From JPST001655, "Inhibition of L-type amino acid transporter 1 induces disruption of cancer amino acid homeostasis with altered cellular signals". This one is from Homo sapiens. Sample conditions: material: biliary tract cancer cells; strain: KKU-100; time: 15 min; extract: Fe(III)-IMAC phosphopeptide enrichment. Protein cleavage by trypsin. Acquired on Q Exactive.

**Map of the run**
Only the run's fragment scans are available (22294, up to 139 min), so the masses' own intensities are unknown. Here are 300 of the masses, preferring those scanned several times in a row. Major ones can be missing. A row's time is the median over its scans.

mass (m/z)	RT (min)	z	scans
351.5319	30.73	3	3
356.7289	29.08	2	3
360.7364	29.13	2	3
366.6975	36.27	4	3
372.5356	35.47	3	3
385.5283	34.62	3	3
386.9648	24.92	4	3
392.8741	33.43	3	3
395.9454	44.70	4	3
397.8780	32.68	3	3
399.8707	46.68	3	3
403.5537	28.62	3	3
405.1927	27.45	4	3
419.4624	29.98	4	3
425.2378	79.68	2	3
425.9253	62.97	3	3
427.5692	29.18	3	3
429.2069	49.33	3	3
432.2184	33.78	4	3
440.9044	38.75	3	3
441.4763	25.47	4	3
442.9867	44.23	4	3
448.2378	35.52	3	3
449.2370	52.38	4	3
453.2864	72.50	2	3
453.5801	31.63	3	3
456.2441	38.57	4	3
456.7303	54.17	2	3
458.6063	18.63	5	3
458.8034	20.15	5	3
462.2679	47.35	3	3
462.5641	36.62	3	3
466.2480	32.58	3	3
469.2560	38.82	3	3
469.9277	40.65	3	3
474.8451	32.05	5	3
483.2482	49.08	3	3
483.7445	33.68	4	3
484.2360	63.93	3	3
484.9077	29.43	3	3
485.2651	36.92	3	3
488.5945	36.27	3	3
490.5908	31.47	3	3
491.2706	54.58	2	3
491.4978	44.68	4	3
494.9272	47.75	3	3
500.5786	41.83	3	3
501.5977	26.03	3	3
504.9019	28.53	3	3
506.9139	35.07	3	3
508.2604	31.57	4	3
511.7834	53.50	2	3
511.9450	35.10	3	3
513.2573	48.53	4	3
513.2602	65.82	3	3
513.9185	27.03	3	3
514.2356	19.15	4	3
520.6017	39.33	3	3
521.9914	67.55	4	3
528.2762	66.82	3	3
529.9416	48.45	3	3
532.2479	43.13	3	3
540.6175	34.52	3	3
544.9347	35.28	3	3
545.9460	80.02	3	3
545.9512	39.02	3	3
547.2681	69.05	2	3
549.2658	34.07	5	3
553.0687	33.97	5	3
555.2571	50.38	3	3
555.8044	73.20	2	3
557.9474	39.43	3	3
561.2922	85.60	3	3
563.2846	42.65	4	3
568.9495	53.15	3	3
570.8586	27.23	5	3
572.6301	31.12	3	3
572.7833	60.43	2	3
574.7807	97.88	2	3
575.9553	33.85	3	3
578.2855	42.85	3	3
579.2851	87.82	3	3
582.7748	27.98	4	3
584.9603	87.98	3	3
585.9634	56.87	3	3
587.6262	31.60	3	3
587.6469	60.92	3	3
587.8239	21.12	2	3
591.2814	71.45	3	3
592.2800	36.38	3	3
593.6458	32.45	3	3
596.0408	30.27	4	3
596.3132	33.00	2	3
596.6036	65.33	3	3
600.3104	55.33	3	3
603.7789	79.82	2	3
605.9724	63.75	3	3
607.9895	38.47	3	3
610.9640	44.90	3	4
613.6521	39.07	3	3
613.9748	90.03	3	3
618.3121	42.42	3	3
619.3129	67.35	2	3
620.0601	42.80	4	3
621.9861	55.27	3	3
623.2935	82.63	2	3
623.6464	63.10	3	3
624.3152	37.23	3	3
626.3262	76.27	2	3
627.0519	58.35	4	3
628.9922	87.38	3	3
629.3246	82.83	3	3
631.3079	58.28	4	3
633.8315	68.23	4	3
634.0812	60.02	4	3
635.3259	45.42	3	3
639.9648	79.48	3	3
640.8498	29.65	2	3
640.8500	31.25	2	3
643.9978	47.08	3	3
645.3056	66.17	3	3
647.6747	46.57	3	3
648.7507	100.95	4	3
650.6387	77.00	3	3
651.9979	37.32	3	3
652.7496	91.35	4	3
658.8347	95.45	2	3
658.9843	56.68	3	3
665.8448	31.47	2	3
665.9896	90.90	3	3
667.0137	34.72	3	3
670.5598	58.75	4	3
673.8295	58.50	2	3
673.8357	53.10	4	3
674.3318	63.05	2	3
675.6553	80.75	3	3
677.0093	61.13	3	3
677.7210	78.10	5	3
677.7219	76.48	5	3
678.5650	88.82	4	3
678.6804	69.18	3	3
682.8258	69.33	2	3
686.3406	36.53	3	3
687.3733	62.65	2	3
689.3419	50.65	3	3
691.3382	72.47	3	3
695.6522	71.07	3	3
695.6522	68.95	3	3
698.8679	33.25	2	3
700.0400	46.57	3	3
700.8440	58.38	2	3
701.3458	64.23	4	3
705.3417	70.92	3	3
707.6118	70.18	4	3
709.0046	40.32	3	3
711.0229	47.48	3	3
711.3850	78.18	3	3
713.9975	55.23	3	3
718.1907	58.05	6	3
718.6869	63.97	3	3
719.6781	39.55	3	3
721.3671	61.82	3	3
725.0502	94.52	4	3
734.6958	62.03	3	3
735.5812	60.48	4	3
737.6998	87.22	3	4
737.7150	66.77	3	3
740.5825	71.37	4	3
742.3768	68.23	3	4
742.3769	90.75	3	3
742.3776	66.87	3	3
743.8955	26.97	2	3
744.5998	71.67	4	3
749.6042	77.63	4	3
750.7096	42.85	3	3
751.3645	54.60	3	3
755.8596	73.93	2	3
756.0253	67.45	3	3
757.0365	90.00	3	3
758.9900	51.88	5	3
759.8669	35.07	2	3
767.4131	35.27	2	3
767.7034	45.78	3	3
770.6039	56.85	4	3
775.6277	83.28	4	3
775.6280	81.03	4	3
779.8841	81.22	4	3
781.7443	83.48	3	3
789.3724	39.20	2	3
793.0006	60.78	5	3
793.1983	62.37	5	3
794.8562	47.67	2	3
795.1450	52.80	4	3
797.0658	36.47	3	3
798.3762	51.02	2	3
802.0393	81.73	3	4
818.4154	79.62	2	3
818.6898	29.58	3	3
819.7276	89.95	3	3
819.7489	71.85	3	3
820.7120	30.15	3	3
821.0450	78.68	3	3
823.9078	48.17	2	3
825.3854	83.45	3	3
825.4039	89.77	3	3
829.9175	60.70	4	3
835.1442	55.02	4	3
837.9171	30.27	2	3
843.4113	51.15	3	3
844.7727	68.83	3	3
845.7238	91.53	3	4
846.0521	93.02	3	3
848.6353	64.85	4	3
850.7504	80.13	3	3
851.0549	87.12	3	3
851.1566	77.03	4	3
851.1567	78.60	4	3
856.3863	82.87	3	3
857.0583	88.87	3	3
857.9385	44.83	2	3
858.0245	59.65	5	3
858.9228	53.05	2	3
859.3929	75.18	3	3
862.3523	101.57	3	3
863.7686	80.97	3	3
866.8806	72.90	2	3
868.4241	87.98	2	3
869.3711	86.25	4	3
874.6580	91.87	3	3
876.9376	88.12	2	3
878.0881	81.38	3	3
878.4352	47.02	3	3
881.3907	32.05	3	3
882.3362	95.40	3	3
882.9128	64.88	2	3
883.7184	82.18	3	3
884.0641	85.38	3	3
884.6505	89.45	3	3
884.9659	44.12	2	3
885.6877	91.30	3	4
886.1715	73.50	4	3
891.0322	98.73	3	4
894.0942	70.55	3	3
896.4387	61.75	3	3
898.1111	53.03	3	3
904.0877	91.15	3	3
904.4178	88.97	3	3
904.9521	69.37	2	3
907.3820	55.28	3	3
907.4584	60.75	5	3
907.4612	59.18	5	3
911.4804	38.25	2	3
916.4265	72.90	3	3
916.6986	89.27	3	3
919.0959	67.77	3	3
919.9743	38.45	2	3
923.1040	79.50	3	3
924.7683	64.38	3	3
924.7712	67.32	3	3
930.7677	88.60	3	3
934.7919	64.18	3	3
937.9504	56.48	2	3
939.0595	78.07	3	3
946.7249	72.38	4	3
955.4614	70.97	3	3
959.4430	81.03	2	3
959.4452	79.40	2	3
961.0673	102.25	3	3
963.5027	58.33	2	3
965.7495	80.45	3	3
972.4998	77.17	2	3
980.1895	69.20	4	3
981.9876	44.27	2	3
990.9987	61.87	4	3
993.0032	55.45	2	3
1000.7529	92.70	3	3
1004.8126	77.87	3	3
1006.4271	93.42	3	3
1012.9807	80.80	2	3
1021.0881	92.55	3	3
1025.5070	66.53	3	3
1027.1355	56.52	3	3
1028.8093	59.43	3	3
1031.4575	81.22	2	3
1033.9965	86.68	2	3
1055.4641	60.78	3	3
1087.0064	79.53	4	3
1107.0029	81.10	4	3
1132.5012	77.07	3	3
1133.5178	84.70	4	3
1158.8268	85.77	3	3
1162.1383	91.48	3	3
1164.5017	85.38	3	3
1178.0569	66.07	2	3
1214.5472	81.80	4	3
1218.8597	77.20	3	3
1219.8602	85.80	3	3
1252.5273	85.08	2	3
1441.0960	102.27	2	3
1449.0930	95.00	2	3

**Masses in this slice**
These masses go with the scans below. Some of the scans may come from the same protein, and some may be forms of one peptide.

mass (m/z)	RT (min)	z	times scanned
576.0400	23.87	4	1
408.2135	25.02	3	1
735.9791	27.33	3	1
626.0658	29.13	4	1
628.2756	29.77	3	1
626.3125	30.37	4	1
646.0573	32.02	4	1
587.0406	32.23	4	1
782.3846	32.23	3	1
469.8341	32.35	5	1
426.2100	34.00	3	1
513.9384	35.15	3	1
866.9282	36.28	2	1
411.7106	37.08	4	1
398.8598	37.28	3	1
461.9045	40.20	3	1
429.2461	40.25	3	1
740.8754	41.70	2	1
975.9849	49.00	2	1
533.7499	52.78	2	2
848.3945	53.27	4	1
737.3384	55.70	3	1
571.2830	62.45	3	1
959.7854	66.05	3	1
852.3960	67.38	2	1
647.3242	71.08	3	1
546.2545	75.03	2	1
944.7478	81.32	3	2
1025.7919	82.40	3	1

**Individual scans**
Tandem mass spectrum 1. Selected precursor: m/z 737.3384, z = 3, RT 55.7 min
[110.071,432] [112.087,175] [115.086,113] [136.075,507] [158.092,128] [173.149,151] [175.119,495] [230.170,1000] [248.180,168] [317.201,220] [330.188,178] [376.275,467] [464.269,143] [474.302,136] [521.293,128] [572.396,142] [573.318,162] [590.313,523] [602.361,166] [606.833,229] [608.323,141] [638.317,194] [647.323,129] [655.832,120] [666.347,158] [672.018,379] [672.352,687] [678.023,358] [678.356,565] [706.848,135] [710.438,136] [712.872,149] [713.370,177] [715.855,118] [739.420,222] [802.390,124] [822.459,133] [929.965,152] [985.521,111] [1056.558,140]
Ions assigned:
* 175.119 = y1 +R
* 474.302 = y4 +VVT
* 602.361 = y5 +Q
* 739.420 = y6 +H
* 317.201 = b1 +(tmt)-S
* 464.269 = b2 +F
* 521.293 = b3 +G
* 158.092 = y1-NH3
* 822.459 = y7-H3PO4
* 985.521 = y8-H3PO4
* 1056.558 = y9-H3PO4
* 606.833 = y10-H3PO4^2
* 590.313 = b4-H3PO4
* 110.071 = imm(H)
* 112.087 = imm(R-NH3)
* 136.075 = imm(Y)
* 230.170 = tag ion
Leading candidate: (tmt)-SFGS(ph)PNRAYT(ph)HQVVTR as its M+1 isotope
Certainty: probable
Protein: Cyclin-dependent kinase 7 (CDK7, P50613)

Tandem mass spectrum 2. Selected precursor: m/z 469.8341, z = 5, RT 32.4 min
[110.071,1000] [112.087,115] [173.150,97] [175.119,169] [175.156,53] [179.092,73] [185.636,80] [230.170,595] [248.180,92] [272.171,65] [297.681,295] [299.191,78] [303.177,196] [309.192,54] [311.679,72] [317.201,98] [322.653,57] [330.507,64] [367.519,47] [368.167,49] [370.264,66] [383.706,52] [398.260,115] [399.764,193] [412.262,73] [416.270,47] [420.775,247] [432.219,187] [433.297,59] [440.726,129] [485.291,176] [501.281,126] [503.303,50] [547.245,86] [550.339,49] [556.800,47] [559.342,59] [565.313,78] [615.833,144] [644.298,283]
Ions assigned:
* 175.119 = y1 +R
* 303.177 = y2 +Q
* 432.219 = y3 +E
* 547.245 = y4 +D
* 644.298 = y5 +P
* 322.653 = y5^2
* 501.281 = y6^2 +K(tmt)
* 565.313 = y7^2 +Q
* 615.833 = y8^2 +T
* 317.201 = b1 +(tmt)-S
* 416.270 = b2 +V
* 503.303 = b3 +S
* 556.800 = y7-NH3^2
* 398.260 = b2-H2O
* 485.291 = b3-H2O
* 311.679 = b4-H2O^2
* 383.706 = b6-H3PO4^2
* 440.726 = b7-H3PO4^2
* 110.071 = imm(H)
* 112.087 = imm(R-NH3)
* 230.170 = tag ion
Leading candidate: (tmt)-SVSHGS(ph)NHTQK(tmt)PDEQR
Certainty: possible
Competing matches: (tmt)-SVS(ph)HGSNHTQK(tmt)PDEQR, possible
Protein: Protein PRRC2C (PRRC2C, Q9Y520)

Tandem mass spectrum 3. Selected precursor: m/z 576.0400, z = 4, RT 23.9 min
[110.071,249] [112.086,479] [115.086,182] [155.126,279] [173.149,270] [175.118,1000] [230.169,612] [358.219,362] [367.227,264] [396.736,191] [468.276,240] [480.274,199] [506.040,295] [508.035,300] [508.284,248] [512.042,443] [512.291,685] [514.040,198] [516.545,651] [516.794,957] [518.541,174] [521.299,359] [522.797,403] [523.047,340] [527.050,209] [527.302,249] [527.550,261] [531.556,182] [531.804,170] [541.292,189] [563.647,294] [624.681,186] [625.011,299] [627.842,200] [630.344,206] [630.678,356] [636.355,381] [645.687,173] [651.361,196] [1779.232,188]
Ions assigned: none made
Leading candidate: no reliable match

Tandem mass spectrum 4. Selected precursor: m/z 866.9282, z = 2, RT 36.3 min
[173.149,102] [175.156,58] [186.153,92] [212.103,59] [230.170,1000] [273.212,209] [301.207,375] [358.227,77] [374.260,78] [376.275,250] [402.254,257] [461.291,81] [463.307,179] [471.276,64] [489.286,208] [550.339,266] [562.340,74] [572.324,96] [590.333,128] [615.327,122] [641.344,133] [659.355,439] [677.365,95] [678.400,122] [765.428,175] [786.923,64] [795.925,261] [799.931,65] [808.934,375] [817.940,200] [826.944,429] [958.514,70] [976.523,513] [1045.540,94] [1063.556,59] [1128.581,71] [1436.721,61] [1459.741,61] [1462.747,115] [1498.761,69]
Ions assigned:
* 376.275 = y1 +K(tmt)
* 463.307 = y2 +S
* 550.339 = y3 +S
* 678.400 = y4 +Q
* 765.428 = y5 +S
* 976.523 = y7 +PN
* 301.207 = b1 +(tmt)-A
* 402.254 = b2 +T
* 489.286 = b3 +S
* 590.333 = b4 +T
* 958.514 = y7-H2O
* 1045.540 = y8-H3PO4
* 471.276 = b3-H2O
* 572.324 = b4-H2O
* 659.355 = b5-H3PO4
* 273.212 = a1
* 374.260 = a2
* 461.291 = a3
* 562.340 = a4
* 817.940 = precursor-H3PO4^2
* 212.103 = PN internal
* 230.170 = tag ion
Leading candidate: (tmt)-ATSTS(ph)PNSQSSK(tmt)
Certainty: confident
Protein: Protein PRRC2C (PRRC2C, Q9Y520)

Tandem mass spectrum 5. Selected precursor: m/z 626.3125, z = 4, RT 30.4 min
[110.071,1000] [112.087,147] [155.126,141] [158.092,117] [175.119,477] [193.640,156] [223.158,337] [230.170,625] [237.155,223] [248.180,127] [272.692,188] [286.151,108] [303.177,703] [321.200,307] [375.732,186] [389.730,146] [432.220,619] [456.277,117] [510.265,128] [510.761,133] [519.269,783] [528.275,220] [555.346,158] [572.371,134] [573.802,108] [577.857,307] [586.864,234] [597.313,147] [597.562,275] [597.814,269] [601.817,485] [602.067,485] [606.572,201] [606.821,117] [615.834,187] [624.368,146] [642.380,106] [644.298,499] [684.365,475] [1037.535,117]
Ions assigned:
* 175.119 = y1 +R
* 303.177 = y2 +Q
* 432.220 = y3 +E
* 644.298 = y5 +PD
* 615.834 = y8^2 +TQK(tmt)
* 684.365 = y9^2 +H
* 193.640 = b1^2 +(tmt)-R
* 237.155 = b2^2 +S
* 572.371 = b3 +V
* 158.092 = y1-NH3
* 286.151 = y2-NH3
* 456.277 = b2-NH3
* 555.346 = b3-NH3
* 642.380 = b4-NH3
* 321.200 = b4-H2O^2
* 389.730 = b5-H2O^2
* 1037.535 = b8-H3PO4
* 519.269 = b8-H3PO4^2
* 601.817 = precursor-H3PO4^4
* 110.071 = imm(H)
* 112.087 = imm(R-NH3)
* 230.170 = tag ion
* 602.067 = precursor-H3PO4^4 isotope
Leading candidate: (tmt)-RSVSHGS(ph)N(deam)HTQK(tmt)PDEQR
Certainty: possible
Competing matches: (tmt)-RSVS(ph)HGSNHTQK(tmt)PDEQR as its M+1 isotope, unlikely
Protein: Protein PRRC2C (PRRC2C, Q9Y520)

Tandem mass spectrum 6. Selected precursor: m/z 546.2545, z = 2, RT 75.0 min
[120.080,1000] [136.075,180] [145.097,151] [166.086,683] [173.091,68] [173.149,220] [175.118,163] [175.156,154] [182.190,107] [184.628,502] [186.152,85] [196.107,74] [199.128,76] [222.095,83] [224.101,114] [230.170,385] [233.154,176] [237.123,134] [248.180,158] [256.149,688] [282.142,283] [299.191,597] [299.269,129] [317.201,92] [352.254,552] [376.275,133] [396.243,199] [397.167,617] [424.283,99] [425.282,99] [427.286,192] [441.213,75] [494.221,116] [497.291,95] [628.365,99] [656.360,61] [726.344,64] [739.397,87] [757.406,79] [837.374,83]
Ions assigned:
* 166.086 = y1 +F
* 237.123 = y2 +A
* 397.167 = b1 +(tmt)-S(ph)
* 494.221 = b2 +P
* 396.243 = b2-H3PO4
* 656.360 = b4-H3PO4
* 757.406 = b5-H3PO4
* 837.374 = b5-H2O
* 120.080 = imm(F)
* 136.075 = imm(Y)
* 230.170 = tag ion
Leading candidate: (tmt)-S(ph)PPYTAF
Certainty: confident
Protein: Eukaryotic translation initiation factor 4B (EIF4B, P23588)

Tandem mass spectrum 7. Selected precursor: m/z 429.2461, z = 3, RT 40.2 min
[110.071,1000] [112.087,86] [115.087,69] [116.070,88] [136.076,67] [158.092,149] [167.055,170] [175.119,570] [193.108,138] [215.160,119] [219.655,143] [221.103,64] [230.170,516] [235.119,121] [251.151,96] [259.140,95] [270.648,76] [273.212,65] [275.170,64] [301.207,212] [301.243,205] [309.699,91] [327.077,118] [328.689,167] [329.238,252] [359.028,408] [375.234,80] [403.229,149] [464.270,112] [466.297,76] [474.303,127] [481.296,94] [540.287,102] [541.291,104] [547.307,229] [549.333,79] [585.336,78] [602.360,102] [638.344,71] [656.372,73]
Ions assigned:
* 175.119 = y1 +R
* 375.234 = y3 +VT
* 474.303 = y4 +V
* 602.360 = y5 +Q
* 301.207 = b1 +(tmt)-A
* 464.270 = b2 +Y
* 547.307 = b3 +T(-h2o)
* 158.092 = y1-NH3
* 259.140 = y2-NH3
* 585.336 = y5-NH3
* 273.212 = a1
* 193.108 = T(-h2o)H-CO internal
* 221.103 = T(-h2o)H internal
* 110.071 = imm(H)
* 112.087 = imm(R-NH3)
* 136.076 = imm(Y)
* 230.170 = tag ion
Leading candidate: (tmt)-AYT(-h2o)HQVVTR
Certainty: probable
Protein: Cyclin-dependent kinase 7 (CDK7, P50613)

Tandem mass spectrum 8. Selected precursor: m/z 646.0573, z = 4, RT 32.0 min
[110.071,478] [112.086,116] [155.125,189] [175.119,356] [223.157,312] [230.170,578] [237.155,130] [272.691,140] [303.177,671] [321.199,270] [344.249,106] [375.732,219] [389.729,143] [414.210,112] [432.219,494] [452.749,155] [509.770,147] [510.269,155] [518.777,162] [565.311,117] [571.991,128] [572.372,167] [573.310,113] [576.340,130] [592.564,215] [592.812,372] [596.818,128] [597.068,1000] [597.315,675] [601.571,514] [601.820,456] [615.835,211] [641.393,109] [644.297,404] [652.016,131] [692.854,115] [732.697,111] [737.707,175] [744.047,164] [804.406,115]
Ions assigned:
* 175.119 = y1 +R
* 303.177 = y2 +Q
* 432.219 = y3 +E
* 644.297 = y5 +PD
* 565.311 = y7^2 +QK(tmt)
* 237.155 = b2^2 +(tmt)-RS
* 572.372 = b3 +V
* 414.210 = y3-H2O
* 804.406 = y12-H3PO4^2
* 641.393 = b4-H3PO4
* 321.199 = b4-H3PO4^2
* 389.729 = b5-H3PO4^2
* 518.777 = b8-H3PO4^2
* 110.071 = imm(H)
* 112.086 = imm(R-NH3)
* 230.170 = tag ion
Leading candidate: (tmt)-RSVS(ph)HGSNHT(ph)QK(tmt)PDEQR
Certainty: likely
Competing matches: (tmt)-RSVS(ph)HGS(ph)NHTQK(tmt)PDEQR, unlikely
Protein: Protein PRRC2C (PRRC2C, Q9Y520)

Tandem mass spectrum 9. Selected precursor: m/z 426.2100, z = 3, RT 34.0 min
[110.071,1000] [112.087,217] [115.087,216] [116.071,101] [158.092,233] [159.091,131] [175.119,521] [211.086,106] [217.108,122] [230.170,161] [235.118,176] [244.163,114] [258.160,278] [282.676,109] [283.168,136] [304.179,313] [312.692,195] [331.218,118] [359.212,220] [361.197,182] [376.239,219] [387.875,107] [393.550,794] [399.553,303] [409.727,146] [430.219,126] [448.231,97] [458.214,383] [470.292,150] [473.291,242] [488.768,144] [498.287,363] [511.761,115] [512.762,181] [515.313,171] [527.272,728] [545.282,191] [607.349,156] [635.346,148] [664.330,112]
Ions assigned:
* 175.119 = y1 +R
* 361.197 = y2 +W
* 359.212 = b1 +(tmt)-E
* 515.313 = b2 +R
* 258.160 = b2^2
* 158.092 = y1-NH3
* 430.219 = y3-H3PO4
* 527.272 = y4-H3PO4
* 664.330 = y5-H3PO4
* 498.287 = b2-NH3
* 635.346 = b3-NH3
* 409.727 = b5-H3PO4^2
* 331.218 = a1
* 393.550 = precursor-H3PO4^3
* 235.118 = HP internal
* 110.071 = imm(H)
* 112.087 = imm(R-NH3)
* 159.091 = imm(W)
* 230.170 = tag ion
Leading candidate: (tmt)-ERHPS(ph)WR
Certainty: confident
Protein: Eukaryotic translation initiation factor 4B (EIF4B, P23588)

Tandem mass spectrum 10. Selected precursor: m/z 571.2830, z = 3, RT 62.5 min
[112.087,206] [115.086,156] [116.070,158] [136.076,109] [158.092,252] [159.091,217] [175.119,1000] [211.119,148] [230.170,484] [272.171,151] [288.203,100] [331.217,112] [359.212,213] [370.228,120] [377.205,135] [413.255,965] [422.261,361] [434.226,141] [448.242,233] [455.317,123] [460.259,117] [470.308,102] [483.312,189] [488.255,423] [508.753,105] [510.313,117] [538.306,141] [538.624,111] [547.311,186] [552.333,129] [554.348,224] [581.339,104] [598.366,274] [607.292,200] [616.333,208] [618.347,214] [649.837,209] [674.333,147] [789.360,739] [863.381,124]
Ions assigned:
* 175.119 = y1 +R
* 288.203 = y2 +I
* 359.212 = b1 +(tmt)-E
* 488.255 = b2 +E
* 674.333 = b3 +W
* 789.360 = b4 +D
* 508.753 = b6^2 +AR
* 158.092 = y1-NH3
* 470.308 = y4-H3PO4
* 598.366 = y5-H3PO4
* 413.255 = y7-H3PO4^2
* 607.292 = b8-H3PO4^2
* 331.217 = a1
* 460.259 = a2
* 538.624 = precursor-H3PO4^3
* 112.087 = imm(R-NH3)
* 159.091 = imm(W)
* 230.170 = tag ion
Leading candidate: (tmt)-EEWDARQS(ph)IIR
Certainty: confident
Protein: Isoform 1 of ADP-ribosylation factor-like protein 6-interacting protein 4 (ARL6IP4, Q66PJ3-1) (or a close relative)

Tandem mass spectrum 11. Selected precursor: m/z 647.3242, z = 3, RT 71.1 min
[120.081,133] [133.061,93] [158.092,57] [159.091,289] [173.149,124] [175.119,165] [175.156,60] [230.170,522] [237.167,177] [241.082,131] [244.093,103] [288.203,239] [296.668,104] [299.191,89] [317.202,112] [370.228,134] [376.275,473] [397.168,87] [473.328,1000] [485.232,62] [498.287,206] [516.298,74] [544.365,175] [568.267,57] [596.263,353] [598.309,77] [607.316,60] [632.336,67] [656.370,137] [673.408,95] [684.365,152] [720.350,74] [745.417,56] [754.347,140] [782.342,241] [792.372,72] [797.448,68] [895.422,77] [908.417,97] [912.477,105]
Ions assigned:
* 376.275 = y1 +K(tmt)
* 473.328 = y2 +P
* 237.167 = y2^2
* 544.365 = y3 +A
* 673.408 = y4 +E
* 397.168 = b1 +(tmt)-S(ph)
* 596.263 = b3 +AQ
* 782.342 = b4 +W
* 895.422 = b5 +L
* 370.228 = b2-H3PO4
* 498.287 = b3-H3PO4
* 684.365 = b4-H3PO4
* 797.448 = b5-H3PO4
* 912.477 = b6-H3PO4
* 568.267 = a3
* 754.347 = a4
* 244.093 = DQ internal
* 159.091 = imm(W)
* 230.170 = tag ion
Leading candidate: (tmt)-S(ph)AQWLDQEEAPK(tmt)
Certainty: confident
Protein: Histone-lysine N-methyltransferase SETMAR (SETMAR, Q53H47)

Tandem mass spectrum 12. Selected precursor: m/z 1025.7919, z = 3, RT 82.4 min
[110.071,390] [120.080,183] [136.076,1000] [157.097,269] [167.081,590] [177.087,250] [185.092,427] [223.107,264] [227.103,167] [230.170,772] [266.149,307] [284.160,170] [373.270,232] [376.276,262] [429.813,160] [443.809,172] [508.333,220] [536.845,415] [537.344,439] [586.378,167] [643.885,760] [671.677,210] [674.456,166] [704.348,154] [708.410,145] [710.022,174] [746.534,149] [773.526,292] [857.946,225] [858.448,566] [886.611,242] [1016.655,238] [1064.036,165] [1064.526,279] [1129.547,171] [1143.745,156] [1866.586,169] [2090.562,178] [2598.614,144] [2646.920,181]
Ions assigned:
* 177.087 = y2 +SA
* 674.456 = b2 +(tmt)-K(tmt)S
* 773.526 = b3 +V
* 886.611 = b4 +I
* 443.809 = b4^2
* 508.333 = b5^2 +E
* 536.845 = b6^2 +G
* 586.378 = b7^2 +V
* 643.885 = b8^2 +D
* 708.410 = b9^2 +E
* 1064.526 = b15^2
* 857.946 = b12-H3PO4^2
* 136.076 = imm(Y)
* 230.170 = tag ion
* 537.344 = b6^2 isotope
* 858.448 = b12-H3PO4^2 isotope
Leading candidate: (tmt)-K(tmt)SVIEGVDEDS(ph)DISDDEPS(ph)VYSA as its M+1 isotope
Certainty: likely
Competing matches: (tmt)-K(tmt)SVIEGVDEDS(ph)DIS(ph)DDEPSVYSA as its M+1 isotope, unlikely; (tmt)-K(tmt)SVIEGVDEDS(ph)DISDDEPSVY(ph)SA as its M+1 isotope, unlikely
Protein: Lysosomal cobalamin transport escort protein LMBD1 (LMBRD1, Q9NUN5)

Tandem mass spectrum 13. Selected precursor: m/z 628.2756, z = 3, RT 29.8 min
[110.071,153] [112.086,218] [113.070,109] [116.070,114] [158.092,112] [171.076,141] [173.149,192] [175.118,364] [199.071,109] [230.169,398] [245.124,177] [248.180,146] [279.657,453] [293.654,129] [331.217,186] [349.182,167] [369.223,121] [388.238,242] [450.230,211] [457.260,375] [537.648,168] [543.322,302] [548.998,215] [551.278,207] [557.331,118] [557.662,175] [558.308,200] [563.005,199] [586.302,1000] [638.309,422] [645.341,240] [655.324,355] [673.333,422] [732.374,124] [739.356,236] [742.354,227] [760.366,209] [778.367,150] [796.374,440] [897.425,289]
Ions assigned:
* 175.118 = y1 +R
* 349.182 = y3 +SS
* 450.230 = y4 +T
* 551.278 = y5 +T
* 638.309 = y6 +S
* 739.356 = y7 +T
* 796.374 = y8 +G
* 897.425 = y9 +T
* 331.217 = b1 +(tmt)-T
* 388.238 = b2 +G
* 158.092 = y1-NH3
* 245.124 = y2-NH3
* 778.367 = y8-H2O
* 457.260 = b3-H3PO4
* 586.302 = b4-H3PO4
* 673.333 = b5-H3PO4
* 760.366 = b6-H3PO4
* 112.086 = imm(R-NH3)
* 230.169 = tag ion
Leading candidate: (tmt)-TGS(ph)ESSQTGTSTTSSR
Certainty: probable
Protein: Eukaryotic translation initiation factor 4B (EIF4B, P23588)

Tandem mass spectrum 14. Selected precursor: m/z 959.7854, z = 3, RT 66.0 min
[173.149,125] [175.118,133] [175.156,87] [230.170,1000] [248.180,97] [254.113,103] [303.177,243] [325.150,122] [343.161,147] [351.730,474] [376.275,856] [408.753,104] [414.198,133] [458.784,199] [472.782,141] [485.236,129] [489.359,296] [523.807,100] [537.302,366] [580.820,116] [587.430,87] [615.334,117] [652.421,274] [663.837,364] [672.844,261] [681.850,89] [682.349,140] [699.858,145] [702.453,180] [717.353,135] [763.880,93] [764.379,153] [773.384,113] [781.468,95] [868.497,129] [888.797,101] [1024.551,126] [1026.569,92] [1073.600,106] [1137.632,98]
Ions assigned:
* 376.275 = y1 +K(tmt)
* 489.359 = y2 +I
* 652.421 = y3 +Y
* 781.468 = y4 +E
* 868.497 = y5 +S
* 587.430 = b1 +(tmt)-K(tmt)
* 702.453 = b2 +D
* 351.730 = b2^2
* 408.753 = b3^2 +N
* 472.782 = b4^2 +Q
* 1073.600 = b5 +E
* 537.302 = b5^2
* 580.820 = b6^2 +S
* 1024.551 = y7-H3PO4
* 1137.632 = y8-H3PO4
* 615.334 = b7-H3PO4^2
* 672.844 = b8-H3PO4^2
* 230.170 = tag ion
Leading candidate: (tmt)-K(tmt)DNQESS(ph)DAELSS(ph)SEYIK(tmt)
Certainty: possible
Competing matches: (tmt)-K(tmt)DNQESS(ph)DAELS(ph)SSEYIK(tmt), possible
Protein: Chromosome alignment-maintaining phosphoprotein 1 (CHAMP1, Q96JM3)

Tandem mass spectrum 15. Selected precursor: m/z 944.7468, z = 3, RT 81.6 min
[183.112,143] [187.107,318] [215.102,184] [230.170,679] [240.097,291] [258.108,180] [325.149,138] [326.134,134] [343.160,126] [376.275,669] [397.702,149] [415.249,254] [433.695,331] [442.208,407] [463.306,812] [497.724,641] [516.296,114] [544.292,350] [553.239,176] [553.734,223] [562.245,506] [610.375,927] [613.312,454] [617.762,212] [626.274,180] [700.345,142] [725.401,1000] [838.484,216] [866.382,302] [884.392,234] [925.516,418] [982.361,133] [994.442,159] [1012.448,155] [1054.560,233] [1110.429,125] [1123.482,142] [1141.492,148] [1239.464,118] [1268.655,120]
Ions assigned:
* 376.275 = y1 +K(tmt)
* 463.306 = y2 +S
* 610.375 = y3 +F
* 725.401 = y4 +D
* 838.484 = y5 +I
* 925.516 = y6 +S
* 1054.560 = y7 +E
* 1268.655 = y9 +DV
* 415.249 = b2 +(tmt)-GQ
* 544.292 = b3 +E
* 613.312 = b4-H3PO4
* 700.345 = b5-H3PO4
* 982.361 = b7-H3PO4
* 1110.429 = b8-H3PO4
* 1239.464 = b9-H3PO4
* 516.296 = a3
* 187.107 = VD-CO internal
* 215.102 = VD internal
* 240.097 = QE-H2O internal
* 258.108 = QE internal
* 343.160 = QVD internal
* 230.170 = tag ion
Leading candidate: (tmt)-GQES(ph)SS(ph)DQEQVDVESIDFSK(tmt)
Certainty: likely
Competing matches: (tmt)-GQESS(ph)S(ph)DQEQVDVESIDFSK(tmt), unlikely
Protein: Chromosome alignment-maintaining phosphoprotein 1 (CHAMP1, Q96JM3)

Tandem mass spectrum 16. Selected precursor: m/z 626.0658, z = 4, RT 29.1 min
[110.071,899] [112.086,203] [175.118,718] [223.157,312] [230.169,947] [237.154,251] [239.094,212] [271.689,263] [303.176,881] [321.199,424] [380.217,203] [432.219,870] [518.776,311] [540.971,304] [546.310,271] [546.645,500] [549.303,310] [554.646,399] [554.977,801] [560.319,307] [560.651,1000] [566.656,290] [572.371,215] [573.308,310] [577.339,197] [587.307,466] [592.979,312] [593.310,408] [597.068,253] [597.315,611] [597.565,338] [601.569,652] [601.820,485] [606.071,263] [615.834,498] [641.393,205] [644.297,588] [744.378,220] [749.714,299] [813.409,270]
Ions assigned:
* 175.118 = y1 +R
* 303.176 = y2 +Q
* 432.219 = y3 +E
* 644.297 = y5 +PD
* 615.834 = y8^2 +TQK(tmt)
* 813.409 = y12^2
* 237.154 = b2^2 +(tmt)-RS
* 572.371 = b3 +V
* 641.393 = b4-H3PO4
* 321.199 = b4-H3PO4^2
* 518.776 = b8-H3PO4^2
* 587.307 = b9-H3PO4^2
* 601.569 = precursor-H3PO4^4
* 110.071 = imm(H)
* 112.086 = imm(R-NH3)
* 230.169 = tag ion
* 601.820 = precursor-H3PO4^4 isotope
Leading candidate: (tmt)-RSVS(ph)HGSNHTQK(tmt)PDEQR
Certainty: probable
Protein: Protein PRRC2C (PRRC2C, Q9Y520)

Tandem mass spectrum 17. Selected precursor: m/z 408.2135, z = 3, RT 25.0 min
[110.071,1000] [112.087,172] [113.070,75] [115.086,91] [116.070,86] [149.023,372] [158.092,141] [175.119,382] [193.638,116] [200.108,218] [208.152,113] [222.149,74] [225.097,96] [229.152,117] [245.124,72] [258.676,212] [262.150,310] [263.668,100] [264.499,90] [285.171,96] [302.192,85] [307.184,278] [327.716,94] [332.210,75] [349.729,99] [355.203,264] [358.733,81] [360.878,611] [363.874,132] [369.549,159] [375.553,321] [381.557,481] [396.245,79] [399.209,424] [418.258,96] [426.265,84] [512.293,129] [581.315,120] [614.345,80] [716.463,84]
Ions assigned:
* 175.119 = y1 +R
* 262.150 = y2 +S
* 399.209 = y3 +H
* 200.108 = y3^2
* 512.293 = y4 +L
* 193.638 = b1^2 +(tmt)-R
* 222.149 = b2^2 +G
* 158.092 = y1-NH3
* 245.124 = y2-NH3
* 581.315 = y5-H3PO4
* 426.265 = b2-NH3
* 263.668 = b3-H2O^2
* 307.184 = b4-H3PO4^2
* 375.553 = precursor-H3PO4^3
* 225.097 = HS internal
* 110.071 = imm(H)
* 112.087 = imm(R-NH3)
Leading candidate: (tmt)-RGTS(ph)LHSR
Certainty: likely
Competing matches: (tmt)-RGT(ph)SLHSR, unlikely
Protein: Transmembrane and coiled-coil domains protein 1 (TMCC1, O94876)

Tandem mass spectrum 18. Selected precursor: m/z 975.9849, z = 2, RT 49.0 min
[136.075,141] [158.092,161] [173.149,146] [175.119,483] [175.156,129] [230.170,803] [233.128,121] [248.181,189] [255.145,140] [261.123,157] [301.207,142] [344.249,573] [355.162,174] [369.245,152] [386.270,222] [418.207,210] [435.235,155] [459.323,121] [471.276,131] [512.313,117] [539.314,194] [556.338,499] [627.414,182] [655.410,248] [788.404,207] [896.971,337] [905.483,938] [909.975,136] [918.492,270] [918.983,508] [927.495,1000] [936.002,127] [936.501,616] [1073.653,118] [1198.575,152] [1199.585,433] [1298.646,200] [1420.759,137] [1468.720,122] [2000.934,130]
Ions assigned:
* 175.119 = y1 +R
* 435.235 = y3 +PY
* 788.404 = y6 +QPQ
* 1198.575 = y10
* 386.270 = b1 +(tmt)-R
* 158.092 = y1-NH3
* 418.207 = y3-NH3
* 556.338 = b3-H3PO4
* 655.410 = b4-H3PO4
* 459.323 = a2
* 355.162 = PEQ internal
* 136.075 = imm(Y)
* 230.170 = tag ion
Leading candidate: (tmt)-RTS(ph)VPSPEQPQPYR
Certainty: likely
Competing matches: (tmt)-RT(ph)SVPSPEQPQPYR, unlikely
Protein: DENN domain-containing protein 1A (DENND1A, Q8TEH3)

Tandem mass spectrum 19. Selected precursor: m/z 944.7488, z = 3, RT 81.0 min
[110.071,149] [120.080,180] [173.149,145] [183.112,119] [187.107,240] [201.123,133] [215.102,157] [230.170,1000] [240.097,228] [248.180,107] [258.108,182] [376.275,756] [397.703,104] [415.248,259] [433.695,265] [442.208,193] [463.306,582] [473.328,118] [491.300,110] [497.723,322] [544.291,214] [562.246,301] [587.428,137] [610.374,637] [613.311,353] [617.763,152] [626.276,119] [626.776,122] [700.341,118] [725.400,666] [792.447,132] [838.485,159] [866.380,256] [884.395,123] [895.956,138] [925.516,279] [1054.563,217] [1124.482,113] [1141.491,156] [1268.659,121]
Ions assigned:
* 376.275 = y1 +K(tmt)
* 463.306 = y2 +S
* 610.374 = y3 +F
* 725.400 = y4 +D
* 838.485 = y5 +I
* 925.516 = y6 +S
* 1054.563 = y7 +E
* 1268.659 = y9 +DV
* 415.248 = b2 +(tmt)-GQ
* 544.291 = b3 +E
* 613.311 = b4-H3PO4
* 700.341 = b5-H3PO4
* 183.112 = SI-H2O internal
* 187.107 = VD-CO internal
* 201.123 = SI internal
* 215.102 = VD internal
* 240.097 = QE-H2O internal
* 258.108 = QE internal
* 120.080 = imm(F)
* 230.170 = tag ion
Leading candidate: (tmt)-GQES(ph)SS(ph)DQEQVDVESIDFSK(tmt)
Certainty: likely
Competing matches: (tmt)-GQESS(ph)S(ph)DQEQVDVESIDFSK(tmt), unlikely
Protein: Chromosome alignment-maintaining phosphoprotein 1 (CHAMP1, Q96JM3)

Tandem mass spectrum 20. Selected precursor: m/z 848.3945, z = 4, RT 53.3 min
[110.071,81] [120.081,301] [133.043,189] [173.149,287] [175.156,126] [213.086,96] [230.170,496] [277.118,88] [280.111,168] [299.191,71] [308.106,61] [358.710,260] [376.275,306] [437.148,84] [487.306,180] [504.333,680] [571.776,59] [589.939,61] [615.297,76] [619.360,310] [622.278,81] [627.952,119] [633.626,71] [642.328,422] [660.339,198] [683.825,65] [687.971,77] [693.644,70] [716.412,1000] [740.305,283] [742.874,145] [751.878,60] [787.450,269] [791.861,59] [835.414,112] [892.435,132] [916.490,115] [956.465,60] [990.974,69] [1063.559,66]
Ions assigned:
* 376.275 = y1 +K(tmt)
* 504.333 = y2 +Q
* 619.360 = y3 +D
* 716.412 = y4 +P
* 358.710 = y4^2
* 787.450 = y5 +A
* 916.490 = y6 +E
* 1063.559 = y7 +F
* 740.305 = b4
* 615.297 = b8^2
* 683.825 = b9^2 +H
* 791.861 = b11^2 +TD
* 589.939 = b13^3 +AN
* 627.952 = b14^3 +N
* 487.306 = y2-NH3
* 642.328 = b4-H3PO4
* 742.874 = b11-H3PO4^2
* 835.414 = b13-H3PO4^2
* 892.435 = b14-H3PO4^2
* 956.465 = b15-H3PO4^2
* 213.086 = PD internal
* 277.118 = FE internal
* 280.111 = C(cam)F-CO internal
* 308.106 = C(cam)F internal
* 437.148 = C(cam)FE internal
* 110.071 = imm(H)
* 120.081 = imm(F)
* 133.043 = imm(C(cam))
* 230.170 = tag ion
Leading candidate: (tmt)-S(ph)VEDVRPHHTDANNQSAC(cam)FEAPDQK(tmt)
Certainty: confident
Protein: Protein PRRC2C (PRRC2C, Q9Y520)

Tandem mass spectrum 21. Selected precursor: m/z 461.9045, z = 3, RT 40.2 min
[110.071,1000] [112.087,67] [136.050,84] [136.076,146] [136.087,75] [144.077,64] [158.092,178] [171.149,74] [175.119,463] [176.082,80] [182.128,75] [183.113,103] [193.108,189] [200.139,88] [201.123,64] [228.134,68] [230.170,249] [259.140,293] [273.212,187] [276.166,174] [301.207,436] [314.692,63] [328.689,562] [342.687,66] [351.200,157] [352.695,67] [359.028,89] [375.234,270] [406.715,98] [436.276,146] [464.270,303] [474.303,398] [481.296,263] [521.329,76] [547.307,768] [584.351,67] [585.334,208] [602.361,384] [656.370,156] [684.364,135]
Against scan 7, this peptide measures about 97.98 Da heavier. Shared peaks include scan 7's b1, b2, y1, y3, y4 and y5.
Ions assigned:
* 175.119 = y1 +R
* 276.166 = y2 +T
* 375.234 = y3 +V
* 474.303 = y4 +V
* 602.361 = y5 +Q
* 301.207 = b1 +(tmt)-A
* 464.270 = b2 +Y
* 158.092 = y1-NH3
* 259.140 = y2-NH3
* 584.351 = y5-H2O
* 585.334 = y5-NH3
* 547.307 = b3-H3PO4
* 684.364 = b4-H3PO4
* 342.687 = b4-H3PO4^2
* 406.715 = b5-H3PO4^2
* 273.212 = a1
* 436.276 = a2
* 183.113 = VT-H2O internal
* 200.139 = QV-CO internal
* 201.123 = VT internal
* 228.134 = QV internal
* 110.071 = imm(H)
* 112.087 = imm(R-NH3)
* 136.076 = imm(Y)
* 230.170 = tag ion
Leading candidate: (tmt)-AYT(ph)HQVVTR
Certainty: confident
Protein: Cyclin-dependent kinase 7 (CDK7, P50613)

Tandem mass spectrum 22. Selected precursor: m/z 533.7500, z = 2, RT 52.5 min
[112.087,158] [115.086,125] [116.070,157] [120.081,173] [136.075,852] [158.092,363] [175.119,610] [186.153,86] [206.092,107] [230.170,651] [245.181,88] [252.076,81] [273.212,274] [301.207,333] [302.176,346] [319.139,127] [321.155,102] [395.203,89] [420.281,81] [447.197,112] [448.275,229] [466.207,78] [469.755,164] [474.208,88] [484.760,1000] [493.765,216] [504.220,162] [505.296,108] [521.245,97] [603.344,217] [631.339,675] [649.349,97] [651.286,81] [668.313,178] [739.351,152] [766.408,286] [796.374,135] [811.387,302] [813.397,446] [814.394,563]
Ions assigned:
* 175.119 = y1 +R
* 395.203 = y3 +GY
* 301.207 = b1 +(tmt)-A
* 448.275 = b2 +F
* 505.296 = b3 +G
* 158.092 = y1-NH3
* 321.155 = y2-NH3
* 521.245 = y5-H3PO4
* 668.313 = y6-H3PO4
* 631.339 = b5-H3PO4
* 273.212 = a1
* 420.281 = a2
* 484.760 = precursor-H3PO4^2
* 112.087 = imm(R-NH3)
* 120.081 = imm(F)
* 136.075 = imm(Y)
* 230.170 = tag ion
Leading candidate: (tmt)-AFGS(ph)GYR
Certainty: confident
Protein: Eukaryotic translation initiation factor 4B (EIF4B, P23588)

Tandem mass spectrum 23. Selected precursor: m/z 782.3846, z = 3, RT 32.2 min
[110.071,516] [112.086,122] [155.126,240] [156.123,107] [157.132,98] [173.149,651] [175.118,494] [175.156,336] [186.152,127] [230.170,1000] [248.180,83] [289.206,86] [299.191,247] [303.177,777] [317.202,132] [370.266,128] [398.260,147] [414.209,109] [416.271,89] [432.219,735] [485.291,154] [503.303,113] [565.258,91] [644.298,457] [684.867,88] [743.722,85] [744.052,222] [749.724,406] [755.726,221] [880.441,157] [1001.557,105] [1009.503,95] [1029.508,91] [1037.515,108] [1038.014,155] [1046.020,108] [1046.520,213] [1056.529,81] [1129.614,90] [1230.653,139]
Ions assigned:
* 175.118 = y1 +R
* 303.177 = y2 +Q
* 432.219 = y3 +E
* 644.298 = y5 +PD
* 1001.557 = y6 +K(tmt)
* 1129.614 = y7 +Q
* 1230.653 = y8 +T
* 317.202 = b1 +(tmt)-S
* 416.271 = b2 +V
* 414.209 = y3-H2O
* 398.260 = b2-H2O
* 485.291 = b3-H3PO4
* 565.258 = b3-H2O
* 880.441 = b7-H3PO4
* 289.206 = a1
* 749.724 = precursor-H3PO4^3
* 110.071 = imm(H)
* 112.086 = imm(R-NH3)
* 230.170 = tag ion
Leading candidate: (tmt)-SVS(ph)HGSNHTQK(tmt)PDEQR
Certainty: possible
Competing matches: (tmt)-SVSHGS(ph)NHTQK(tmt)PDEQR, possible; (tmt)-S(ph)VSHGSNHTQK(tmt)PDEQR, unlikely
Protein: Protein PRRC2C (PRRC2C, Q9Y520)

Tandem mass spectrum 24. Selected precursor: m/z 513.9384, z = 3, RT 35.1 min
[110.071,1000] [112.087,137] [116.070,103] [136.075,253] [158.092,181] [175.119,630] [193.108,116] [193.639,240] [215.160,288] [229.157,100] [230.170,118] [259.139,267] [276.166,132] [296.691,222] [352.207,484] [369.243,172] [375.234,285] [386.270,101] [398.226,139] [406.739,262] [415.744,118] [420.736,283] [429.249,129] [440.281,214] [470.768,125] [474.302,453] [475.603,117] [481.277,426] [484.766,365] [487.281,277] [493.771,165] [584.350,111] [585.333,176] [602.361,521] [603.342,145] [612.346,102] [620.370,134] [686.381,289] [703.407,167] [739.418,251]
Against scan 21, this peptide measures about 156.10 Da heavier. The peaks in common include scan 21's y1, y2, y3, y4 and y5. Shifted by that mass: that scan's b2 to 620.370 (b3 here).
Ions assigned:
* 175.119 = y1 +R
* 276.166 = y2 +T
* 375.234 = y3 +V
* 474.302 = y4 +V
* 602.361 = y5 +Q
* 739.418 = y6 +H
* 386.270 = b1 +(tmt)-R
* 193.639 = b1^2
* 229.157 = b2^2 +A
* 620.370 = b3 +Y
* 158.092 = y1-NH3
* 259.139 = y2-NH3
* 584.350 = y5-H2O
* 585.333 = y5-NH3
* 440.281 = b2-NH3
* 603.342 = b3-NH3
* 703.407 = b4-H3PO4
* 352.207 = b4-H3PO4^2
* 420.736 = b5-H3PO4^2
* 484.766 = b6-H3PO4^2
* 481.277 = precursor-H3PO4^3
* 110.071 = imm(H)
* 112.087 = imm(R-NH3)
* 136.075 = imm(Y)
* 230.170 = tag ion
Leading candidate: (tmt)-RAYT(ph)HQVVTR
Certainty: confident
Protein: Cyclin-dependent kinase 7 (CDK7, P50613)

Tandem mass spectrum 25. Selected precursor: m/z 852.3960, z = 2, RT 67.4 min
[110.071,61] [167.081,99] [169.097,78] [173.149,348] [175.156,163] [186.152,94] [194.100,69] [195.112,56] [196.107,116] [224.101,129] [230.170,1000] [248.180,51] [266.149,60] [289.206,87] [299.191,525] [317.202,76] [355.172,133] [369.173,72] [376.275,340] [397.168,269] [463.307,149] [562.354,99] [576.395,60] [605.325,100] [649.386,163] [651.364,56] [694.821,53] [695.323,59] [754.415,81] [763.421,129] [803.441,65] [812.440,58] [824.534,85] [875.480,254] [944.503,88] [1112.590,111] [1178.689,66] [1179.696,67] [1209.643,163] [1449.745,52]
Ions assigned:
* 376.275 = y1 +K(tmt)
* 562.354 = y2 +W
* 649.386 = y3 +S
* 875.480 = y5 +PE
* 397.168 = b1 +(tmt)-S(ph)
* 944.503 = y6-H3PO4
* 1112.590 = y8-H3PO4
* 1209.643 = y9-H3PO4
* 605.325 = y9-H3PO4^2
* 369.173 = a1
* 266.149 = PPA internal
* 230.170 = tag ion
Leading candidate: (tmt)-S(ph)PPAS(ph)PESWK(tmt)
Certainty: confident
Protein: Chromosome alignment-maintaining phosphoprotein 1 (CHAMP1, Q96JM3)

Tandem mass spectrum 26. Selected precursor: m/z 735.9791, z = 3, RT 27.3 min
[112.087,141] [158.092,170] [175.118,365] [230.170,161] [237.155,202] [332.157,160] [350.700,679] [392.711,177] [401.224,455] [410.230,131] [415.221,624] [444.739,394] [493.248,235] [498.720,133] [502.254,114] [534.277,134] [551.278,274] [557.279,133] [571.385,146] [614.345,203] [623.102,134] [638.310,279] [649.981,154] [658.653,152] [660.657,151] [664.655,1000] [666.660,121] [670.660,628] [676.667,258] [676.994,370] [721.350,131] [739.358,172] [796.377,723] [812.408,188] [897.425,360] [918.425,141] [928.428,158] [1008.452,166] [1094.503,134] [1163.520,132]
Against scan 13, the neutral mass is about 323.11 Da heavier. Recurring here: that scan's y1, y5, y6, y7, y8 and y9.
Ions assigned:
* 175.118 = y1 +R
* 551.278 = y5
* 638.310 = y6 +S
* 739.358 = y7 +T
* 796.377 = y8 +G
* 897.425 = y9 +T
* 237.155 = b2^2 +(tmt)-SR
* 158.092 = y1-NH3
* 332.157 = y3-NH3
* 721.350 = y7-H2O
* 1008.452 = y10-NH3
* 1094.503 = y11-H2O
* 614.345 = b4-NH3
* 350.700 = b5-H3PO4^2
* 415.221 = b6-H3PO4^2
* 498.720 = b7-H3PO4^2
* 112.087 = imm(R-NH3)
* 230.170 = tag ion
Leading candidate: (tmt)-SRTGS(ph)ES(ph)SQTGTSTTSSR
Certainty: possible
Competing matches: (tmt)-SRTGS(ph)ESS(ph)QTGTSTTSSR, unlikely
Protein: Eukaryotic translation initiation factor 4B (EIF4B, P23588)

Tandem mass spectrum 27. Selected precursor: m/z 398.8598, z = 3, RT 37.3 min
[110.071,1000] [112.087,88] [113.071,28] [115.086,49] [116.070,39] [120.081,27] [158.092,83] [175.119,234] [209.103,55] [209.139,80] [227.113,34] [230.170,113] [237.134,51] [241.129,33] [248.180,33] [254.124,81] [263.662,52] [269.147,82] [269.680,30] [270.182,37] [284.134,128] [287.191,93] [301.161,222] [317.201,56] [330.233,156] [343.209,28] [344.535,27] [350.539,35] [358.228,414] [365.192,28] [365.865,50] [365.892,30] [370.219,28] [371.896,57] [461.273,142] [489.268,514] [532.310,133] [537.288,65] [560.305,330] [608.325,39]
Ions assigned:
* 175.119 = y1 +R
* 287.191 = b1 +(tmt)-G
* 358.228 = b2 +A
* 489.268 = b3 +M
* 560.305 = b4 +A
* 158.092 = y1-NH3
* 301.161 = y3-H3PO4
* 537.288 = y5-H3PO4
* 269.147 = y5-H3PO4^2
* 608.325 = y6-H3PO4
* 330.233 = a2
* 461.273 = a3
* 532.310 = a4
* 209.103 = AH internal
* 209.139 = HV-CO internal
* 237.134 = HV internal
* 365.192 = AHVG internal
* 110.071 = imm(H)
* 112.087 = imm(R-NH3)
* 230.170 = tag ion
Leading candidate: (tmt)-GAMAHVGS(ph)R
Certainty: confident
Protein: Isoform 1 of ADP-ribosylation factor-like protein 6-interacting protein 4 (ARL6IP4, Q66PJ3-1) (or a close relative)

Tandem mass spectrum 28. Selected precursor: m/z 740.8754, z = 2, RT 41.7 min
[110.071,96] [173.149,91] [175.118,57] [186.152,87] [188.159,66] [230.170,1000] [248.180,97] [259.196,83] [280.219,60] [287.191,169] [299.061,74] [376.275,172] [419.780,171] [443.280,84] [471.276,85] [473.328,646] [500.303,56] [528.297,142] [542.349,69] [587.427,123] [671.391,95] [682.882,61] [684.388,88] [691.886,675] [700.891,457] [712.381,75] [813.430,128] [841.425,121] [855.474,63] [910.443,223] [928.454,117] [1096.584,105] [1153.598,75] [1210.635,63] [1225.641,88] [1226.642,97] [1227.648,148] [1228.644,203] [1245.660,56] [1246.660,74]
Ions assigned:
* 376.275 = y1 +K(tmt)
* 473.328 = y2 +P
* 287.191 = b1 +(tmt)-G
* 471.276 = b3 +PS
* 528.297 = b4 +G
* 712.381 = b6 +PS
* 841.425 = b7 +E
* 542.349 = y3-H3PO4
* 671.391 = y4-H3PO4
* 855.474 = y6-H3PO4
* 1096.584 = y9-H3PO4
* 910.443 = b8-H3PO4
* 259.196 = a1
* 443.280 = a3
* 500.303 = a4
* 684.388 = a6
* 813.430 = a7
* 691.886 = precursor-H3PO4^2
* 230.170 = tag ion
Leading candidate: (tmt)-GPSGPSES(ph)PK(tmt)
Certainty: confident
Protein: Chromosome alignment-maintaining phosphoprotein 1 (CHAMP1, Q96JM3)

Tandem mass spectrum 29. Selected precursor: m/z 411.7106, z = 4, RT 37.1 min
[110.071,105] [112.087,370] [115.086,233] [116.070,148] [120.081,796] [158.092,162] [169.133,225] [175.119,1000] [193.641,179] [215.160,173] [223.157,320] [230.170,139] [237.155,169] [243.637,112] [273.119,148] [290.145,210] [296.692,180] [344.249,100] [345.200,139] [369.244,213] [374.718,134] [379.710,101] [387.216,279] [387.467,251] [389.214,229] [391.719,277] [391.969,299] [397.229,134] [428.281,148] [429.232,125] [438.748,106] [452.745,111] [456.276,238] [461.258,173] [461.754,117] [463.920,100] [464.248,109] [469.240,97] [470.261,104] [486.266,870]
Ions assigned:
* 175.119 = y1 +R
* 290.145 = y2 +D
* 389.214 = y3 +V
* 486.266 = y4 +P
* 243.637 = y4^2
* 429.232 = y7^2 +SQR
* 193.641 = b1^2 +(tmt)-R
* 237.155 = b2^2 +S
* 158.092 = y1-NH3
* 273.119 = y2-NH3
* 469.240 = y4-NH3
* 456.276 = b2-NH3
* 345.200 = b4-H3PO4^2
* 452.745 = b6-H3PO4^2
* 387.216 = precursor-H3PO4^4
* 112.087 = imm(R-NH3)
* 120.081 = imm(F)
* 230.170 = tag ion
* 387.467 = precursor-H3PO4^4 isotope
Leading candidate: (tmt)-RSFS(ph)SQRPVDR
Certainty: probable
Competing matches: (tmt)-RS(ph)FSSQRPVDR, unlikely
Protein: Protein PRRC2C (PRRC2C, Q9Y520)

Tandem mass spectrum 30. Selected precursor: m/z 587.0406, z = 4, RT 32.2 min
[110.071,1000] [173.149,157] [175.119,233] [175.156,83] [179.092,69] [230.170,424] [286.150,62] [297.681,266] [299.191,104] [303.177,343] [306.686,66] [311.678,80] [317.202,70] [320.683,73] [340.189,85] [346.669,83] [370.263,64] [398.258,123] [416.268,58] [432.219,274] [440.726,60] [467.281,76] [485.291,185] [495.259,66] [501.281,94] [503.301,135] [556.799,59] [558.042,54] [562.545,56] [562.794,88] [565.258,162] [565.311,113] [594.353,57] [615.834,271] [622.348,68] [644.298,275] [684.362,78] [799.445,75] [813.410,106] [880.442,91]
Relative to scan 16, the neutral mass is about 156.10 Da lighter. Shared peaks include scan 16's y1, y2, y3, y5, y8^2 and y12^2. Shifted by that mass: scan 16's b3 to 416.268 (b2 here).
Ions assigned:
* 175.119 = y1 +R
* 303.177 = y2 +Q
* 432.219 = y3 +E
* 644.298 = y5 +PD
* 501.281 = y6^2 +K(tmt)
* 565.311 = y7^2 +Q
* 615.834 = y8^2 +T
* 684.362 = y9^2 +H
* 813.410 = y12^2 +GSN
* 317.202 = b1 +(tmt)-S
* 416.268 = b2 +V
* 286.150 = y2-NH3
* 556.799 = y7-NH3^2
* 398.258 = b2-H2O
* 485.291 = b3-H3PO4
* 565.258 = b3-H2O
* 622.348 = b4-H3PO4
* 311.678 = b4-H3PO4^2
* 340.189 = b5-H3PO4^2
* 880.442 = b7-H3PO4
* 440.726 = b7-H3PO4^2
* 562.545 = precursor-H3PO4^4
* 110.071 = imm(H)
* 230.170 = tag ion
* 562.794 = precursor-H3PO4^4 isotope
Leading candidate: (tmt)-SVS(ph)HGSNHTQK(tmt)PDEQR
Certainty: possible
Competing matches: (tmt)-S(ph)VSHGSNHTQK(tmt)PDEQR, unlikely
Protein: Protein PRRC2C (PRRC2C, Q9Y520)

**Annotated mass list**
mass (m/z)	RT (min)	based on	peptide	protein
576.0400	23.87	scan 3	unknown	-
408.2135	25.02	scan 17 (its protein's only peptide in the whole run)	(tmt)-RGTS(ph)LHSR (site uncertain)	TMCC1 (rests on one peptide)
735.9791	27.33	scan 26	(tmt)-SRTGS(ph)ES(ph)SQTGTSTTSSR (site uncertain)	EIF4B
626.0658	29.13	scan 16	(tmt)-RSVS(ph)HGSNHTQK(tmt)PDEQR	PRRC2C
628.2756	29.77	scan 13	(tmt)-TGS(ph)ESSQTGTSTTSSR	EIF4B
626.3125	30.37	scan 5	(tmt)-RSVSHGS(ph)N(deam)HTQK(tmt)PDEQR (modification uncertain)	PRRC2C
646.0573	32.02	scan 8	(tmt)-RSVS(ph)HGSNHT(ph)QK(tmt)PDEQR (site uncertain)	PRRC2C
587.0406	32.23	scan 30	(tmt)-SVS(ph)HGSNHTQK(tmt)PDEQR (site uncertain)	PRRC2C
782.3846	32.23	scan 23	(tmt)-SVS(ph)HGSNHTQK(tmt)PDEQR (site uncertain)	PRRC2C
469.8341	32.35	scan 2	(tmt)-SVSHGS(ph)NHTQK(tmt)PDEQR (site uncertain)	PRRC2C
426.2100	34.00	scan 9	(tmt)-ERHPS(ph)WR	EIF4B
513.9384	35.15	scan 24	(tmt)-RAYT(ph)HQVVTR	CDK7
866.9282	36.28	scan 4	(tmt)-ATSTS(ph)PNSQSSK(tmt)	PRRC2C
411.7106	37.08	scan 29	(tmt)-RSFS(ph)SQRPVDR (site uncertain)	PRRC2C
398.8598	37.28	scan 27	(tmt)-GAMAHVGS(ph)R	ARL6IP4 (or a close relative)
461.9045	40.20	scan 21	(tmt)-AYT(ph)HQVVTR	CDK7
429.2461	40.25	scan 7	(tmt)-AYT(-h2o)HQVVTR	CDK7
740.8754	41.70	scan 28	(tmt)-GPSGPSES(ph)PK(tmt)	CHAMP1
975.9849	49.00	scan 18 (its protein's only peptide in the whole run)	(tmt)-RTS(ph)VPSPEQPQPYR (site uncertain)	DENND1A (rests on one peptide)
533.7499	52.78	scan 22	(tmt)-AFGS(ph)GYR	EIF4B
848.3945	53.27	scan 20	(tmt)-S(ph)VEDVRPHHTDANNQSAC(cam)FEAPDQK(tmt)	PRRC2C
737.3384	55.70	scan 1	(tmt)-SFGS(ph)PNRAYT(ph)HQVVTR as its M+1 isotope	CDK7
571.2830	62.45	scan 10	(tmt)-EEWDARQS(ph)IIR	ARL6IP4 (or a close relative)
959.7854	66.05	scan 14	(tmt)-K(tmt)DNQESS(ph)DAELSS(ph)SEYIK(tmt) (site uncertain)	CHAMP1
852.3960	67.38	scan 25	(tmt)-S(ph)PPAS(ph)PESWK(tmt)	CHAMP1
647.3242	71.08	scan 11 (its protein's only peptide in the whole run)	(tmt)-S(ph)AQWLDQEEAPK(tmt)	SETMAR (rests on one peptide)
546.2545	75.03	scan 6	(tmt)-S(ph)PPYTAF	EIF4B
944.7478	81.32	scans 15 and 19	(tmt)-GQES(ph)SS(ph)DQEQVDVESIDFSK(tmt) (site uncertain)	CHAMP1
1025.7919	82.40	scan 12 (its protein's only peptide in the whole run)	(tmt)-K(tmt)SVIEGVDEDS(ph)DISDDEPS(ph)VYSA as its M+1 isotope (site uncertain)	LMBRD1 (rests on one peptide)

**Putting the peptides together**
- Scans 1, 7, 21 and 24: 3 peptides of Cyclin-dependent kinase 7 (CDK7, P50613). These scans cover residues 161-176 of its 346 residues.
- Scans 2, 4, 5, 8, 16, 20, 23, 29 and 30: 5 peptides of Protein PRRC2C (PRRC2C, Q9Y520). These scans cover residues 878-902, 923-939, 1541-1551 and 2690-2701 of its 2896 residues.
- Scans 6, 9, 13, 22 and 26: 5 peptides of Eukaryotic translation initiation factor 4B (EIF4B, P23588). These scans cover residues 93-99, 280-286, 402-408 and 418-435 of its 611 residues.
- Scans 10 and 27: 2 peptides of Isoform 1 of ADP-ribosylation factor-like protein 6-interacting protein 4 (ARL6IP4, Q66PJ3-1). These scans cover residues 183-191 and 359-369 of its 421 residues. Each could also come from a close relative.
- Scans 14, 15, 19, 25 and 28: 4 peptides of Chromosome alignment-maintaining phosphoprotein 1 (CHAMP1, Q96JM3). These scans cover residues 382-391, 500-509, 621-638 and 648-667 of its 812 residues.